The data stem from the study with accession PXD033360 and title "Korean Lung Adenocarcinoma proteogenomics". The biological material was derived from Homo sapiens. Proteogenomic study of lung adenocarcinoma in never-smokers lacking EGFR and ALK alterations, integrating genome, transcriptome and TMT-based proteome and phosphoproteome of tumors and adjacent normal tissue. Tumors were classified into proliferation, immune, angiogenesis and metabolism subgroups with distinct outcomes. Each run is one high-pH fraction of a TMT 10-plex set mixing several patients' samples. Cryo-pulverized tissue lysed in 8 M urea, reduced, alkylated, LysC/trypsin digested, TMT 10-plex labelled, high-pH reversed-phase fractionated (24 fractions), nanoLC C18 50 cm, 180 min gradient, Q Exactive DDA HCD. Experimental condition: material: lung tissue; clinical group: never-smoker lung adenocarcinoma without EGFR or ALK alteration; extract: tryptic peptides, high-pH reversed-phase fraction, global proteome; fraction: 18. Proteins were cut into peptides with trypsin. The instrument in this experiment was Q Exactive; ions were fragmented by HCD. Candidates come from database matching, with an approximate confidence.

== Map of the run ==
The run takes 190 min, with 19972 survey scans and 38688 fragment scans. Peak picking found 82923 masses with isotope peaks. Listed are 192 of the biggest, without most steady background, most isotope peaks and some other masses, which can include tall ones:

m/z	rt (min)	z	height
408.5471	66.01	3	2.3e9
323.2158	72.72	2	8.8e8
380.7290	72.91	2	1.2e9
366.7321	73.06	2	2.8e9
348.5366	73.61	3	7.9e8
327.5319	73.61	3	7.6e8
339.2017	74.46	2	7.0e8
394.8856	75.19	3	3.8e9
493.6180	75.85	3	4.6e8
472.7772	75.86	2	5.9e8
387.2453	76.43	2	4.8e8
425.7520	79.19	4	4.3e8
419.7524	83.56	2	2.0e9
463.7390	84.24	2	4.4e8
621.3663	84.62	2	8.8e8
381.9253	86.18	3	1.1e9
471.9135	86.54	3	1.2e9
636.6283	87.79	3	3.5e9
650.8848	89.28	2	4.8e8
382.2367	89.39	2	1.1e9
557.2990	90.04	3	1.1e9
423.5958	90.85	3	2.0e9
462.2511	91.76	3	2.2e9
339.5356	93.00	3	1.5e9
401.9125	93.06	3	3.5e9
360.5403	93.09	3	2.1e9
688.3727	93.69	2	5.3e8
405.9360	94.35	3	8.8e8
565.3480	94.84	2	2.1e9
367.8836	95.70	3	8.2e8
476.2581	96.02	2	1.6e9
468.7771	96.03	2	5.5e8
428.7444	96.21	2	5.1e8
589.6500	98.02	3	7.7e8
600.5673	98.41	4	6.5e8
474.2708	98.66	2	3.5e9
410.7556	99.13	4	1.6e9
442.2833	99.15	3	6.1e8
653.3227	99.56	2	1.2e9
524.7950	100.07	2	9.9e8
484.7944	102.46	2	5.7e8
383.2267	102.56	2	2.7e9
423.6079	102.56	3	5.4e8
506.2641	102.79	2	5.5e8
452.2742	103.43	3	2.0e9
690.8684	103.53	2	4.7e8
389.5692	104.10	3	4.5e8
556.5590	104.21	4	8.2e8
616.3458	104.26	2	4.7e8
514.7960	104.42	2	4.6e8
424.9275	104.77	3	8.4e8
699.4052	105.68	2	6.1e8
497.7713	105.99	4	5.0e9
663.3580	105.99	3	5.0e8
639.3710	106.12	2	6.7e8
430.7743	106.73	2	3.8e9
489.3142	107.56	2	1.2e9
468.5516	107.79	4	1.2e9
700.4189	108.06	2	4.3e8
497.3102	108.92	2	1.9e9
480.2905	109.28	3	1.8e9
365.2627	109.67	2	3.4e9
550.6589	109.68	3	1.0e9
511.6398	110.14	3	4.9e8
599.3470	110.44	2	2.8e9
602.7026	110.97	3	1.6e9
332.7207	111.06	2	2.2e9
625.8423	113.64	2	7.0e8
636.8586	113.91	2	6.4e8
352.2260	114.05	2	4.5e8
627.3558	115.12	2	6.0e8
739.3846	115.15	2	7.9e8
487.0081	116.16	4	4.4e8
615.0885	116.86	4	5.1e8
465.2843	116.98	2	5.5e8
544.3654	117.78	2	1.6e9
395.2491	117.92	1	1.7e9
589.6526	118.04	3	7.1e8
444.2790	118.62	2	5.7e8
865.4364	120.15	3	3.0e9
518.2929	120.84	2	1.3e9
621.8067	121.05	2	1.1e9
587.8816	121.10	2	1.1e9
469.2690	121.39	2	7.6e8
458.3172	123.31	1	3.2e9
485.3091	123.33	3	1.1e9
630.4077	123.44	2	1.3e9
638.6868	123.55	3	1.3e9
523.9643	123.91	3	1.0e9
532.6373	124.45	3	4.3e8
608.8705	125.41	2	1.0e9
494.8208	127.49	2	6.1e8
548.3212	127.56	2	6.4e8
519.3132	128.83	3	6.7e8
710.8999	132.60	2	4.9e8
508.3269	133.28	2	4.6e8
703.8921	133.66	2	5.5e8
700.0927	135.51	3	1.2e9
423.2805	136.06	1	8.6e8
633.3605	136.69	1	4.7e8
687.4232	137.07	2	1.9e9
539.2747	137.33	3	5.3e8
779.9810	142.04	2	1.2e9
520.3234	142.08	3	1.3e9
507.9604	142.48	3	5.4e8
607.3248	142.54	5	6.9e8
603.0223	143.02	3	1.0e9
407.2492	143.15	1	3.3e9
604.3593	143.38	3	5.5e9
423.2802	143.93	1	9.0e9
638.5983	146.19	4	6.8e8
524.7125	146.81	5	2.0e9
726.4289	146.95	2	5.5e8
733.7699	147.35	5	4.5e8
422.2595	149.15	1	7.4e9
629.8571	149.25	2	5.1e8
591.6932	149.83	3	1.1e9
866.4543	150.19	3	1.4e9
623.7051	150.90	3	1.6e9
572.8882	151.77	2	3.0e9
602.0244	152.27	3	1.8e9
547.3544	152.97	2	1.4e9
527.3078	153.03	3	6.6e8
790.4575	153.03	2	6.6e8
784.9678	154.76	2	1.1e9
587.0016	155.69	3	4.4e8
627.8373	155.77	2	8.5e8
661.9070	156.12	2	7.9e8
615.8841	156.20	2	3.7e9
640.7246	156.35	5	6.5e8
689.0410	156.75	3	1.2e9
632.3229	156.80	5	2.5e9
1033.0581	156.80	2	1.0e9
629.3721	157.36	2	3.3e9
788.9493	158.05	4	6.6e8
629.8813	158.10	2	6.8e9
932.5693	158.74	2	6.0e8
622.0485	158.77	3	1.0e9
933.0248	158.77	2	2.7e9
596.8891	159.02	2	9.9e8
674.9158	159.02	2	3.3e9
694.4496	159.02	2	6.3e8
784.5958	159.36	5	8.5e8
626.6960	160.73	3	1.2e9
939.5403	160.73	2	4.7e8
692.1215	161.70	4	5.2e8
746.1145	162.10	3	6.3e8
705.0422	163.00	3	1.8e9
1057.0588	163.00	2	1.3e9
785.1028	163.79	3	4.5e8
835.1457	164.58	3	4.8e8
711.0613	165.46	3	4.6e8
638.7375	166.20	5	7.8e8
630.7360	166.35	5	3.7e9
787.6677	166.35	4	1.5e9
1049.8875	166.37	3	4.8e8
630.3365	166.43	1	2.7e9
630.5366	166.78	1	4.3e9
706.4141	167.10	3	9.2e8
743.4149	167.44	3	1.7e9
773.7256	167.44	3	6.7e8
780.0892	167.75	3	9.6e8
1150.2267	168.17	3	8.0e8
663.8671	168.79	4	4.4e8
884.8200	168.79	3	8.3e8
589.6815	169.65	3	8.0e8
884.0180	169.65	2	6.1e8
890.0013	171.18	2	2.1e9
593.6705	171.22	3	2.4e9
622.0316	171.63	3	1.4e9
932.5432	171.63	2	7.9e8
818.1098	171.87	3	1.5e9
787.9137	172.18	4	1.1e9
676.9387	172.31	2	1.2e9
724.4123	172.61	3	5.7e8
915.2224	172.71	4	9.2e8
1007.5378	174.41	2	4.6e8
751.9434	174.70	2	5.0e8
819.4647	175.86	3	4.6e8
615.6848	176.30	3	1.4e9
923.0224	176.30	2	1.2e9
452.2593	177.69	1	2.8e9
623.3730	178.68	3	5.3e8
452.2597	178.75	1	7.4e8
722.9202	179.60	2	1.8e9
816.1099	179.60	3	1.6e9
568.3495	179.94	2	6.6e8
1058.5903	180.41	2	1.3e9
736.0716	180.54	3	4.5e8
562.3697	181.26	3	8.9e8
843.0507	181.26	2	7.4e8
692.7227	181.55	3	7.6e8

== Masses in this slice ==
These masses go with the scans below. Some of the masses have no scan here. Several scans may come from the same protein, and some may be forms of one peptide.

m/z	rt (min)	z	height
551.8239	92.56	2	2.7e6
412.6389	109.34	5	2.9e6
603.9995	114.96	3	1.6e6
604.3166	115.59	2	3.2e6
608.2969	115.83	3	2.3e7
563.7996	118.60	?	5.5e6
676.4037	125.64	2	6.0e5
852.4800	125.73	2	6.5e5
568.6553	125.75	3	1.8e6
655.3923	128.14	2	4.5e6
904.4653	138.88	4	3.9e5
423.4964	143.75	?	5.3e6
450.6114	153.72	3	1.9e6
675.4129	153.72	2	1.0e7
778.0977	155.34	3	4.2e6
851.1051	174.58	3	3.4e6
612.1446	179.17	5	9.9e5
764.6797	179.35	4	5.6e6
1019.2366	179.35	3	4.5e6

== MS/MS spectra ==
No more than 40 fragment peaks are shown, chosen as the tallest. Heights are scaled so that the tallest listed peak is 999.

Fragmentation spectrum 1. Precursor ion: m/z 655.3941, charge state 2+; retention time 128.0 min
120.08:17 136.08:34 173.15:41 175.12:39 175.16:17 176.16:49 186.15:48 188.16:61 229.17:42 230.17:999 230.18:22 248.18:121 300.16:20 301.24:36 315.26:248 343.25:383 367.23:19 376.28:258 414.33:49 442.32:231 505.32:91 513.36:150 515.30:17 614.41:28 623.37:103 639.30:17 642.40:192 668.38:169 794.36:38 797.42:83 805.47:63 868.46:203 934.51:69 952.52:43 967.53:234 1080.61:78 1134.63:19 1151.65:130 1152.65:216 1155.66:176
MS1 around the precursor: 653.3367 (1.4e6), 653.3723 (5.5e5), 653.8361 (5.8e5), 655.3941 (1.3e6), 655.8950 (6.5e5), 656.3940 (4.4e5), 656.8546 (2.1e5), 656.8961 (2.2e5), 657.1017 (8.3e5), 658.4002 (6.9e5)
Interpretation: (+229.16)-IVAEYEK(+229.16) (99%)
Source protein: Transforming acidic coiled-coil-containing protein 2 (TACC2, O95359) (or a close relative)
Peak assignments: 136.08 is immonium Y | 230.17 is whole tag | 300.16 is int. VAE | 315.26 is a1 | 343.25 is b1 | 376.28 is y1 | 414.33 is a2 | 442.32 is b2 | 505.32 is y2 | 513.36 is b3 | 614.41 is a4 | 642.40 is b4 | 668.38 is y3 | 797.42 is y4 | 805.47 is b5 | 868.46 is y5 | 934.51 is b6 | 967.53 is y6

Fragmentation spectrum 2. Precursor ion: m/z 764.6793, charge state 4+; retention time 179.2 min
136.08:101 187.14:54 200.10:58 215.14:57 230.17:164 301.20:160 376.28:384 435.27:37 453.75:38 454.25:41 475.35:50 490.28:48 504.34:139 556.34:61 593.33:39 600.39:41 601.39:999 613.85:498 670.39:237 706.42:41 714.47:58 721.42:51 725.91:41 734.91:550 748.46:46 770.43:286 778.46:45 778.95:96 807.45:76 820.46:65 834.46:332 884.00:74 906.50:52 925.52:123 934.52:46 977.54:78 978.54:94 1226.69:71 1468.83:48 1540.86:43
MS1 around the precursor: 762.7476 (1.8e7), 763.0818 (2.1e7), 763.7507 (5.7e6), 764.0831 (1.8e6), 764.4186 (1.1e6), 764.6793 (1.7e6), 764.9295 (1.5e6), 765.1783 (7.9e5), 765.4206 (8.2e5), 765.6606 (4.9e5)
Interpretation: (+229.16)-RIQEIIEDLEAQVTLEC(+57.02)AIPQK(+229.16) at M+1 (99%)
Source protein: Vigilin (HDLBP, Q00341)
Peak assignments: 187.14 is int. TL-CO | 200.10 is int. AQ | 215.14 is int. TL | 230.17 is whole tag | 301.20 is y3^2 | 376.28 is y1 | 435.27 is b5^2 | 504.34 is y2 | 556.34 is b7^2 | 601.39 is y3 | 613.85 is b8^2 | 670.39 is b9^2 | 714.47 is y4 | 725.91 is b10-H2O^2 | 734.91 is b10^2 | 770.43 is b11^2 | 834.46 is b12^2 | 884.00 is b13^2 | 906.50 is y14-NH3^2 | 925.52 is b14-H2O^2 | 934.52 is b14^2 | 1226.69 is b8 | 1468.83 is b10

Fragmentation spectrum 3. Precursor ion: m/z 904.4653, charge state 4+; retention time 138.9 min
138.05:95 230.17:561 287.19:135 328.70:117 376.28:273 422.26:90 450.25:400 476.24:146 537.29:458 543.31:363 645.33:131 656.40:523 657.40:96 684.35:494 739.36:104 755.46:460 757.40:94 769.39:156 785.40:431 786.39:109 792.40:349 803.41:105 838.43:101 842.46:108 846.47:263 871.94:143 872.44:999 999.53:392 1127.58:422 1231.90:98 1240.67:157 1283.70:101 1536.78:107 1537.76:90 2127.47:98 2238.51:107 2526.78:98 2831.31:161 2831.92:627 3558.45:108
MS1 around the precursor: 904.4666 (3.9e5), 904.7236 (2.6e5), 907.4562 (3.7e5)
Interpretation: (+229.16)-GGQAIVEDQIPPSNLETVPVEN(+0.98)NHGFHEK(+229.16) (50%); else (+229.16)-GGQAIVEDQIPPSNLETVPVENN(+0.98)HGFHEK(+229.16) (35%)
Too few site-determining ions to place the modification firmly.
Source protein: Isoform 2 of NADH dehydrogenase [ubiquinone] flavoprotein 3, mitochondrial (NDUFV3, P56181-2)
Peak assignments, assuming the first: 230.17 is whole tag | 287.19 is b1 | 376.28 is y1 | 543.31 is b4 | 656.40 is b5 | 755.46 is b6 | 769.39 is y11^2 | 792.40 is y19^3 | 846.47 is y5 | 999.53 is b8 | 1127.58 is b9 | 1240.67 is b10 | 1536.78 is y25^2 | 1537.76 is y11

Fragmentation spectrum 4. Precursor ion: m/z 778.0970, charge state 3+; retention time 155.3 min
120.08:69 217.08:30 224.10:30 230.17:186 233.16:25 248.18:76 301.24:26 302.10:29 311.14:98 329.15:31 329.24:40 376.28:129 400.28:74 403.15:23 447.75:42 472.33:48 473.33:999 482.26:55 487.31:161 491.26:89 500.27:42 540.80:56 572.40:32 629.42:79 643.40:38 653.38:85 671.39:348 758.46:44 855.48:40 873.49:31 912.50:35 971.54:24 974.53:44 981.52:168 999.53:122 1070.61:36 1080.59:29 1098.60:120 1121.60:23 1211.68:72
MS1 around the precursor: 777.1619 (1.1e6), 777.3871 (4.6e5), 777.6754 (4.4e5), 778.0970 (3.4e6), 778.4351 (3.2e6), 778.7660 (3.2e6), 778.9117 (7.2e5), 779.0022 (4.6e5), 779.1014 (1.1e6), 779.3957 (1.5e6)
Interpretation: (+229.16)-VASPSPSGSVLFTDEGVPK(+229.16) (99%)
Source protein: Isoform 2 of NADH dehydrogenase [ubiquinone] flavoprotein 3, mitochondrial (NDUFV3, P56181-2)
Peak assignments: 120.08 is immonium F | 217.08 is int. TD | 230.17 is whole tag | 301.24 is a1 | 302.10 is int. DEG | 329.15 is int. SPSG | 329.24 is b1 | 376.28 is y1 | 400.28 is b2 | 403.15 is int. TDEG | 473.33 is y2 | 487.31 is b3 | 572.40 is y3 | 629.42 is y4 | 643.40 is a5 | 653.38 is b5-H2O | 671.39 is b5 | 758.46 is y5 | 855.48 is b7 | 873.49 is y6 | 912.50 is b8 | 971.54 is a9 | 974.53 is y7 | 981.52 is b9-H2O | 999.53 is b9 | 1070.61 is a10 | 1080.59 is b10-H2O | 1098.60 is b10 | 1121.60 is y8 | 1211.68 is b11

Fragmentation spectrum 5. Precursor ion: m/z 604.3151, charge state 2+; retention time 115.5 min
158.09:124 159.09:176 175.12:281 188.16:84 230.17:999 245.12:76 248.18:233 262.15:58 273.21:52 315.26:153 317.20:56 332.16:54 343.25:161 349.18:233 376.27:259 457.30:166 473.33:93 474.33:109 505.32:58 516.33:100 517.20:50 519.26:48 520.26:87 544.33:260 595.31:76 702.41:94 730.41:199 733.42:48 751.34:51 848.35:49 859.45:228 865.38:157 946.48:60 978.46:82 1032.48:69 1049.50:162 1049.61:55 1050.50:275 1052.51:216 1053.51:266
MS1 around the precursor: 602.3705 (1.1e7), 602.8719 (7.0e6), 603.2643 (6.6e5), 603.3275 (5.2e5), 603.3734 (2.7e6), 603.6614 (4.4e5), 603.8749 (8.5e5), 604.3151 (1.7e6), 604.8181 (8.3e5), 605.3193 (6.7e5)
Interpretation: (+229.16)-INSWESSR (99%)
Source protein: Tumor necrosis factor ligand superfamily member 10 (TNFSF10, P50591)
Peak assignments: 158.09 is y1-NH3 | 159.09 is immonium W | 175.12 is y1 | 230.17 is whole tag | 245.12 is y2-NH3 | 262.15 is y2 | 315.26 is a1 | 332.16 is y3-NH3 | 343.25 is b1 | 349.18 is y3 | 457.30 is b2 | 516.33 is a3 | 517.20 is int. NSWE | 544.33 is b3 | 595.31 is prec-H2O^2 | 702.41 is a4 | 730.41 is b4 | 751.34 is y6 | 848.35 is y7-NH3 | 859.45 is b5 | 865.38 is y7 | 946.48 is b6

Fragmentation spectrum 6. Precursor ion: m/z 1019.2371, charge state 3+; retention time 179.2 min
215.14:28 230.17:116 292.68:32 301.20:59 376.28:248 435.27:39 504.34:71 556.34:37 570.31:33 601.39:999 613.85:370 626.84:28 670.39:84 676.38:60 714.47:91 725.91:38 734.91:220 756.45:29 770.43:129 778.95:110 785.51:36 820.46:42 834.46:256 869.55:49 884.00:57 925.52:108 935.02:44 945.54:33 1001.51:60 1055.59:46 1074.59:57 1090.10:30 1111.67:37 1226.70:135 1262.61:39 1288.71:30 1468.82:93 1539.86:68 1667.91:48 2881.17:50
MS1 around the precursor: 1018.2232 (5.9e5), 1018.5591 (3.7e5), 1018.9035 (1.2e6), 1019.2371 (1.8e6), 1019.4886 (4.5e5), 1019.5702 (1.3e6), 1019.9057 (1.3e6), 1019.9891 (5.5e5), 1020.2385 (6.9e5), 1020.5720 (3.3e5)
Interpretation: (+229.16)-RIQEIIEDLEAQVTLEC(+57.02)AIPQK(+229.16) at M+1 (99%)
Source protein: Vigilin (HDLBP, Q00341)
Peak assignments: 215.14 is int. TL | 230.17 is whole tag | 292.68 is y3-NH3^2 | 301.20 is y3^2 | 376.28 is y1 | 435.27 is b5^2 | 504.34 is y2 | 556.34 is b7^2 | 601.39 is y3 | 613.85 is b8^2 | 670.39 is b9^2 | 714.47 is y4 | 725.91 is b10-H2O^2 | 734.91 is b10^2 | 756.45 is b4 | 770.43 is b11^2 | 785.51 is y5 | 834.46 is b12^2 | 869.55 is b5 | 884.00 is b13^2 | 925.52 is b14-H2O^2 | 945.54 is y6 | 1055.59 is b16^2 | 1074.59 is y7 | 1111.67 is b7 | 1226.70 is b8 | 1288.71 is y9 | 1468.82 is b10 | 1539.86 is b11 | 1667.91 is b12

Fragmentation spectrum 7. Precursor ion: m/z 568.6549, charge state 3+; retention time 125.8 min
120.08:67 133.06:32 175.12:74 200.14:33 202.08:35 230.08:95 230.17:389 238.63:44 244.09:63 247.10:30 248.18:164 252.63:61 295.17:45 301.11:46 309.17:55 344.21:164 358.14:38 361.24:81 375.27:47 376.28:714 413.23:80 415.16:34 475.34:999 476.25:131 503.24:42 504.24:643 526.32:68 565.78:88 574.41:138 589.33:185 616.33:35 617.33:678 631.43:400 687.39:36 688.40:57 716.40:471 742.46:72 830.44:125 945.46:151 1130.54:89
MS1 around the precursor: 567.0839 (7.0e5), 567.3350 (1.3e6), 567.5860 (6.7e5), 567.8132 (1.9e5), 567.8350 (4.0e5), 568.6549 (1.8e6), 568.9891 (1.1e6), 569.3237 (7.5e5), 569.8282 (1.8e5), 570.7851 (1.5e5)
Interpretation: (+229.16)-NC(+57.02)LVNDQGVVK(+229.16) (99%)
Source protein: Tyrosine-protein kinase BTK (BTK, Q06187)
Peak assignments: 202.08 is int. ND-CO | 230.08 is int. ND | 230.17 is whole tag | 244.09 is int. DQ | 301.11 is int. DQG | 344.21 is b1 | 358.14 is int. NDQ | 376.28 is y1 | 415.16 is int. NDQG | 475.34 is y2 | 476.25 is a2 | 504.24 is b2 | 574.41 is y3 | 589.33 is a3 | 617.33 is b3 | 631.43 is y4 | 688.40 is a4 | 716.40 is b4 | 742.46 is y5-NH3 | 830.44 is b5 | 945.46 is b6 | 1130.54 is b8

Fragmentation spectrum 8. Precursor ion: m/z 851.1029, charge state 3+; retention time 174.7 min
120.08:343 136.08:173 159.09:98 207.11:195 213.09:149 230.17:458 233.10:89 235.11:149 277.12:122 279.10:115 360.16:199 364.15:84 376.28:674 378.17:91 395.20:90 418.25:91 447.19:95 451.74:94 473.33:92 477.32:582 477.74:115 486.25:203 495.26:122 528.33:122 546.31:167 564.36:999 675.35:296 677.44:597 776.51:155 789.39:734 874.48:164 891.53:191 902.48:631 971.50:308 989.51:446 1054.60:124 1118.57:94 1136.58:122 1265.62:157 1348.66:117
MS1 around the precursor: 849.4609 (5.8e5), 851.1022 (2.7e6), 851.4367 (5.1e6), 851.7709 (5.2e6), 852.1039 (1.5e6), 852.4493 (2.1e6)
Interpretation: (+229.16)-TSQENISFETMYDVLSTK(+229.16) (99%)
Source protein: Acid ceramidase (ASAH1, Q13510)
Peak assignments: 120.08 is immonium F | 136.08 is immonium Y | 207.11 is int. SF-CO | 230.17 is whole tag | 233.10 is int. TM | 235.11 is int. SF | 277.12 is int. FE | 279.10 is int. YD | 360.16 is int. FET-H2O | 364.15 is int. SFE | 376.28 is y1 | 378.17 is int. FET | 418.25 is b2 | 477.32 is y2 | 546.31 is b3 | 564.36 is y3 | 675.35 is b4 | 677.44 is y4 | 776.51 is y5 | 789.39 is b5 | 874.48 is a6 | 891.53 is y6 | 902.48 is b6 | 971.50 is b7-H2O | 989.51 is b7 | 1054.60 is y7 | 1118.57 is b8-H2O | 1136.58 is b8 | 1265.62 is b9 | 1348.66 is b10-H2O

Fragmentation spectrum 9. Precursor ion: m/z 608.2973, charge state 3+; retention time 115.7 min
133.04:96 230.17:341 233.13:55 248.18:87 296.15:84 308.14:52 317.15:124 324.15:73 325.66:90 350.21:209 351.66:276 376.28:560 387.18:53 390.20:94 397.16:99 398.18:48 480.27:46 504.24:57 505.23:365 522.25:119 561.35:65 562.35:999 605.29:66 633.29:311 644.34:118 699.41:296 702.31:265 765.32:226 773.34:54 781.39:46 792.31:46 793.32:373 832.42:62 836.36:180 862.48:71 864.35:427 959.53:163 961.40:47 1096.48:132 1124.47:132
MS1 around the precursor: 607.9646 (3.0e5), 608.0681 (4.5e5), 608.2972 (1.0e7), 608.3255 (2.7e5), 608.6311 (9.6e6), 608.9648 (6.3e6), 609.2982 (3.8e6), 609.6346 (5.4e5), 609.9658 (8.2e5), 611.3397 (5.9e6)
Interpretation: (+229.16)-C(+57.02)DQC(+57.02)APYHWK(+229.16) (99%)
Source protein: Laminin subunit beta-3 (LAMB3, Q13751)
Peak assignments: 133.04 is immonium C(cam) | 230.17 is whole tag | 296.15 is int. HW-CO | 324.15 is int. HW | 350.21 is y3^2 | 376.28 is y1 | 390.20 is b1 | 398.18 is int. PYH | 480.27 is y5^2 | 505.23 is b2 | 562.35 is y2 | 605.29 is a3 | 633.29 is b3 | 699.41 is y3 | 765.32 is a4 | 793.32 is b4 | 836.36 is a5 | 862.48 is y4 | 864.35 is b5 | 959.53 is y5 | 961.40 is b6 | 1096.48 is a7 | 1124.47 is b7

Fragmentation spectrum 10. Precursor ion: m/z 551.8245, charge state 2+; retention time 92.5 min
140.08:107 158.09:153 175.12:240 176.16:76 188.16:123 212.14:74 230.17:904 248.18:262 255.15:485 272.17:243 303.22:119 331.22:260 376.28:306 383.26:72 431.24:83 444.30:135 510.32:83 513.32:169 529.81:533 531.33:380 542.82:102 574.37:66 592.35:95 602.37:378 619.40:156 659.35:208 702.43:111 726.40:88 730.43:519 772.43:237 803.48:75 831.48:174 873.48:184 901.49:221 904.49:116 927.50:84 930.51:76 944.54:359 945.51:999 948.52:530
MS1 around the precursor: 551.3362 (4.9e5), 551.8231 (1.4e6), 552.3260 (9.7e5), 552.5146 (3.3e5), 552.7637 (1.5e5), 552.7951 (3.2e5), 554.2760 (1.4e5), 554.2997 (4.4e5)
Interpretation: (+229.16)-TLSAQTPR (99%)
Source protein: Transforming acidic coiled-coil-containing protein 2 (TACC2, O95359)
Peak assignments: 158.09 is y1-NH3 | 175.12 is y1 | 230.17 is whole tag | 255.15 is y2-NH3 | 272.17 is y2 | 303.22 is a1 | 331.22 is b1 | 444.30 is b2 | 513.32 is b3-H2O | 531.33 is b3 | 542.82 is prec-H2O^2 | 574.37 is a4 | 602.37 is b4 | 659.35 is y6 | 702.43 is a5 | 730.43 is b5 | 772.43 is y7 | 803.48 is a6 | 831.48 is b6

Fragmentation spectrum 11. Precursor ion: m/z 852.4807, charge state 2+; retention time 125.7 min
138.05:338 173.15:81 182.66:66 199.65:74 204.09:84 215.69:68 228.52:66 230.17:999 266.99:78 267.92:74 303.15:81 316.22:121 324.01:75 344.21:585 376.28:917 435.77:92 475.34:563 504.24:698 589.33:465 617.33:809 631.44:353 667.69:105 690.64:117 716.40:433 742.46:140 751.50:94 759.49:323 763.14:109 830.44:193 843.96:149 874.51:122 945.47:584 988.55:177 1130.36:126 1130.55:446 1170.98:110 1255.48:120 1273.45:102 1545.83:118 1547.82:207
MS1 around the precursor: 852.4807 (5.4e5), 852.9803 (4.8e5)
The same neutral mass as scan 7, in a different charge state and at about the same time. Recurring here: scan 7's b3, b4, b5, b6, b8, y1, y2 and y4.
Interpretation: (+229.16)-NC(+57.02)LVNDQGVVK(+229.16) (99%)
Source protein: Tyrosine-protein kinase BTK (BTK, Q06187)
Peak assignments: 230.17 is whole tag | 316.22 is a1 | 344.21 is b1 | 376.28 is y1 | 475.34 is y2 | 504.24 is b2 | 589.33 is a3 | 617.33 is b3 | 631.44 is y4 | 716.40 is b4 | 742.46 is y5-NH3 | 759.49 is y5 | 830.44 is b5 | 843.96 is prec-NH3^2 | 874.51 is y6 | 945.47 is b6 | 1130.55 is b8

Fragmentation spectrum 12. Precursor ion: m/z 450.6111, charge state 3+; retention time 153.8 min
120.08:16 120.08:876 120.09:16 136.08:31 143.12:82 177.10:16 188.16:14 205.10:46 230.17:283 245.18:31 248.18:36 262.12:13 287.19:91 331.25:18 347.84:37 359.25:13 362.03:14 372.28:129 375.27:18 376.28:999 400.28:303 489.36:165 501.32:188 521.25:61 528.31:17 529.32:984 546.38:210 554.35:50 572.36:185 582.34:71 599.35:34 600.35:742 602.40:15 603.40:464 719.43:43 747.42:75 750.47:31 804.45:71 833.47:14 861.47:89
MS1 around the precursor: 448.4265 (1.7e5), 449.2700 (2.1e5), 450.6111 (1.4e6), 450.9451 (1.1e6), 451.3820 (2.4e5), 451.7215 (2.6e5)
Interpretation: (+229.16)-GLEAFGGLK(+229.16) (99%)
Source protein: Hydroxymethylglutaryl-CoA synthase, mitochondrial (HMGCS2, P54868)
Peak assignments: 120.08 is immonium F | 177.10 is int. FG-CO | 205.10 is int. FG | 230.17 is whole tag | 245.18 is y2^2 | 262.12 is int. FGG | 287.19 is b1 | 359.25 is y1-NH3 | 372.28 is a2 | 376.28 is y1 | 400.28 is b2 | 489.36 is y2 | 501.32 is a3 | 529.32 is b3 | 546.38 is y3 | 572.36 is a4 | 582.34 is b4-H2O | 600.35 is b4 | 603.40 is y4 | 719.43 is a5 | 747.42 is b5 | 750.47 is y5 | 804.45 is b6 | 833.47 is a7 | 861.47 is b7

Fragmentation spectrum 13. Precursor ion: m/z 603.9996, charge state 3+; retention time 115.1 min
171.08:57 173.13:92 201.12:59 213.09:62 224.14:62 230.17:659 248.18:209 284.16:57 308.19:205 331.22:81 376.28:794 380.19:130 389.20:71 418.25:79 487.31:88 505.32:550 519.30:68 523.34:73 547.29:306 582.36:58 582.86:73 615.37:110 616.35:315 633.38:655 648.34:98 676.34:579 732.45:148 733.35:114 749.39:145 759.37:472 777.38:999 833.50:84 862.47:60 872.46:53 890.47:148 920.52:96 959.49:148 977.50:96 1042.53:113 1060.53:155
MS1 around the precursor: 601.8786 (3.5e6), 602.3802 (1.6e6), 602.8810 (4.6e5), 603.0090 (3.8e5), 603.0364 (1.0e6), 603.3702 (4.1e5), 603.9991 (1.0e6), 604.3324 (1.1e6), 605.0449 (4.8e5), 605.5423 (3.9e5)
Interpretation: (+229.16)-TSEETISTVQEK(+229.16) (99%)
Source protein: Tumor necrosis factor ligand superfamily member 10 (TNFSF10, P50591)
Peak assignments: 173.13 is int. IS-CO | 201.12 is int. IS | 230.17 is whole tag | 308.19 is y3-H2O^2 | 331.22 is b1 | 376.28 is y1 | 418.25 is b2 | 487.31 is y2-H2O | 505.32 is y2 | 519.30 is a3 | 547.29 is b3 | 615.37 is y3-H2O | 616.35 is y3-NH3 | 633.38 is y3 | 648.34 is a4 | 676.34 is b4 | 732.45 is y4 | 749.39 is a5 | 759.37 is b5-H2O | 777.38 is b5 | 833.50 is y5 | 862.47 is a6 | 872.46 is b6-H2O | 890.47 is b6 | 920.52 is y6 | 959.49 is b7-H2O | 977.50 is b7 | 1060.53 is b8-H2O

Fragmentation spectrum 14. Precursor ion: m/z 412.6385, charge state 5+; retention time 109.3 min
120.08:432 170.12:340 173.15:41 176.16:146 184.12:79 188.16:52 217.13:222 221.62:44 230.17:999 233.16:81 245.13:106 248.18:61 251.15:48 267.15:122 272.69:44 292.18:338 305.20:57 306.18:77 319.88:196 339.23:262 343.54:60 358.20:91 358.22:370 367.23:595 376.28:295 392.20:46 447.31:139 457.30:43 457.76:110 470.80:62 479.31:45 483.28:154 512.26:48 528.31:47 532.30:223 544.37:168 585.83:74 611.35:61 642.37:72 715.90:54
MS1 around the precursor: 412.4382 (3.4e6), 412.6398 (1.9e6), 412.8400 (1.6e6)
Interpretation: (+229.16)-HPFFLDDRRTPAK(+229.16) at M+1 (99%)
Source protein: Acid ceramidase (ASAH1, Q13510)
Peak assignments: 120.08 is immonium F | 184.12 is b1^2 | 217.13 is int. PF-CO | 230.17 is whole tag | 245.13 is int. PF | 272.69 is y3^2 | 306.18 is b3^2 | 319.88 is y6^3 | 339.23 is a1 | 358.22 is y7^3 | 367.23 is b1 | 376.28 is y1 | 392.20 is int. PFF | 447.31 is y2 | 470.80 is y6-NH3^2 | 479.31 is y6^2 | 483.28 is y10^3 | 528.31 is y7-NH3^2 | 532.30 is y11^3 | 544.37 is y3 | 585.83 is y8-NH3^2 | 611.35 is b3 | 642.37 is y9-NH3^2 | 715.90 is y10-NH3^2

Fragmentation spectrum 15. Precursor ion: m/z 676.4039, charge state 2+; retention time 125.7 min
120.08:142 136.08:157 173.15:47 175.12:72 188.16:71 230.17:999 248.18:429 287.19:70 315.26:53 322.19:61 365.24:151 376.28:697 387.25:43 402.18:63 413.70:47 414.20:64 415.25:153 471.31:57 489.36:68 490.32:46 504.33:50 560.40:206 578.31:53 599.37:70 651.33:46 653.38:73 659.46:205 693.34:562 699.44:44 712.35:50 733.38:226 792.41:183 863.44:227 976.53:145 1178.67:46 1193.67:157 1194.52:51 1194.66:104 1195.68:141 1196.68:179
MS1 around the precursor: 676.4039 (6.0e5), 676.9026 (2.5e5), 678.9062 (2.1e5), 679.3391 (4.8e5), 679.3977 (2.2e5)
Interpretation: (+229.16)-GQYDVAIK(+229.16) (99%)
Source protein: Tyrosine-protein kinase BTK (BTK, Q06187)
Peak assignments: 136.08 is immonium Y | 230.17 is whole tag | 287.19 is b1 | 376.28 is y1 | 387.25 is a2 | 415.25 is b2 | 489.36 is y2 | 560.40 is y3 | 578.31 is b3 | 659.46 is y4 | 693.34 is b4 | 792.41 is b5 | 863.44 is b6 | 976.53 is b7

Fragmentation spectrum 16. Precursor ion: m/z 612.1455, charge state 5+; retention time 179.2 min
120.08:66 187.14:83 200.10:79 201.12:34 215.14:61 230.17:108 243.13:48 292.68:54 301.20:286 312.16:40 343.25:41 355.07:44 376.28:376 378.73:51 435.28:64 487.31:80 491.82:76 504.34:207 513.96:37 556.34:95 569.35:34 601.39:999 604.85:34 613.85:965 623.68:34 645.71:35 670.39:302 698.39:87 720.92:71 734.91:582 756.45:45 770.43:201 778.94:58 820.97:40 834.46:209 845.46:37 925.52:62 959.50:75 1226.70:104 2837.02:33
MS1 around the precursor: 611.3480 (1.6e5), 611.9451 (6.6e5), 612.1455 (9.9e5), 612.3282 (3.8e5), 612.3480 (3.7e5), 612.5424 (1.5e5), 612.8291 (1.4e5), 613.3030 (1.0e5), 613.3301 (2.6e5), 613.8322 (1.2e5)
Interpretation: (+229.16)-RIQEIIEDLEAQVTLEC(+57.02)AIPQK(+229.16) at M+2 (98%)
Source protein: Vigilin (HDLBP, Q00341)
Peak assignments: 187.14 is int. TL-CO | 200.10 is int. AQ | 201.12 is int. VT | 215.14 is int. TL | 230.17 is whole tag | 243.13 is int. EI | 292.68 is y3-NH3^2 | 301.20 is y3^2 | 376.28 is y1 | 378.73 is b4^2 | 435.28 is b5^2 | 487.31 is y2-NH3 | 491.82 is b6^2 | 504.34 is y2 | 556.34 is b7^2 | 601.39 is y3 | 604.85 is b8-H2O^2 | 613.85 is b8^2 | 670.39 is b9^2 | 734.91 is b10^2 | 756.45 is b4 | 770.43 is b11^2 | 834.46 is b12^2 | 925.52 is b14-H2O^2 | 1226.70 is b8

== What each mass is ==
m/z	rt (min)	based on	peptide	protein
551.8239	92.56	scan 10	(+229.16)-TLSAQTPR	TACC2
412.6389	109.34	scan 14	(+229.16)-HPFFLDDRRTPAK(+229.16) at M+1	ASAH1
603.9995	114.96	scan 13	(+229.16)-TSEETISTVQEK(+229.16)	TNFSF10
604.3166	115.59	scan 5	(+229.16)-INSWESSR	TNFSF10
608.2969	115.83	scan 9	(+229.16)-C(+57.02)DQC(+57.02)APYHWK(+229.16)	LAMB3
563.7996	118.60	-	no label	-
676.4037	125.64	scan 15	(+229.16)-GQYDVAIK(+229.16)	BTK
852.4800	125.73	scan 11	(+229.16)-NC(+57.02)LVNDQGVVK(+229.16)	BTK
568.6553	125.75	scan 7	(+229.16)-NC(+57.02)LVNDQGVVK(+229.16)	BTK
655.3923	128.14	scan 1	(+229.16)-IVAEYEK(+229.16)	TACC2 (or a close relative)
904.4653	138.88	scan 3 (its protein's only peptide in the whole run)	(+229.16)-GGQAIVEDQIPPSNLETVPVEN(+0.98)NHGFHEK(+229.16) (site uncertain)	NDUFV3 (rests on one peptide)
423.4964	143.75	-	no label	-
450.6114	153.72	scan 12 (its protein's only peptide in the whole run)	(+229.16)-GLEAFGGLK(+229.16)	HMGCS2 (rests on one peptide)
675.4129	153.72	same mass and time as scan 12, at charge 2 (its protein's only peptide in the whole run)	(+229.16)-GLEAFGGLK(+229.16)	HMGCS2 (rests on one peptide)
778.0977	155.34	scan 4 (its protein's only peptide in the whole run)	(+229.16)-VASPSPSGSVLFTDEGVPK(+229.16)	NDUFV3 (rests on one peptide)
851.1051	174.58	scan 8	(+229.16)-TSQENISFETMYDVLSTK(+229.16)	ASAH1
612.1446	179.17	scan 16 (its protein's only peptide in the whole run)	(+229.16)-RIQEIIEDLEAQVTLEC(+57.02)AIPQK(+229.16) at M+2	HDLBP (rests on one peptide)
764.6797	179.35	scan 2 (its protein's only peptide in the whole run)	(+229.16)-RIQEIIEDLEAQVTLEC(+57.02)AIPQK(+229.16) at M+1	HDLBP (rests on one peptide)
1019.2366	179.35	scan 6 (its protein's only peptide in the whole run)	(+229.16)-RIQEIIEDLEAQVTLEC(+57.02)AIPQK(+229.16) at M+1	HDLBP (rests on one peptide)

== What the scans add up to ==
- Scans 1 and 10: 2 peptides of Transforming acidic coiled-coil-containing protein 2 (TACC2, O95359). These scans cover residues 13-20 and 2785-2791 of its 2948 residues. 1 of the peptides could also come from a close relative.
- Scans 3 and 4: 2 peptides of Isoform 2 of NADH dehydrogenase [ubiquinone] flavoprotein 3, mitochondrial (NDUFV3, P56181-2). These scans cover residues 96-114 and 366-394 of its 473 residues.
- Scans 5 and 13: 2 peptides of Tumor necrosis factor ligand superfamily member 10 (TNFSF10, P50591). These scans cover residues 95-106 and 151-158 of its 281 residues.
- Scans 7, 11 and 15: 2 peptides of Tyrosine-protein kinase BTK (BTK, Q06187). These scans cover residues 423-430 and 526-536 of its 659 residues.
- Scans 8 and 14: 2 peptides of Acid ceramidase (ASAH1, Q13510). These scans cover residues 326-338 and 344-361 of its 395 residues.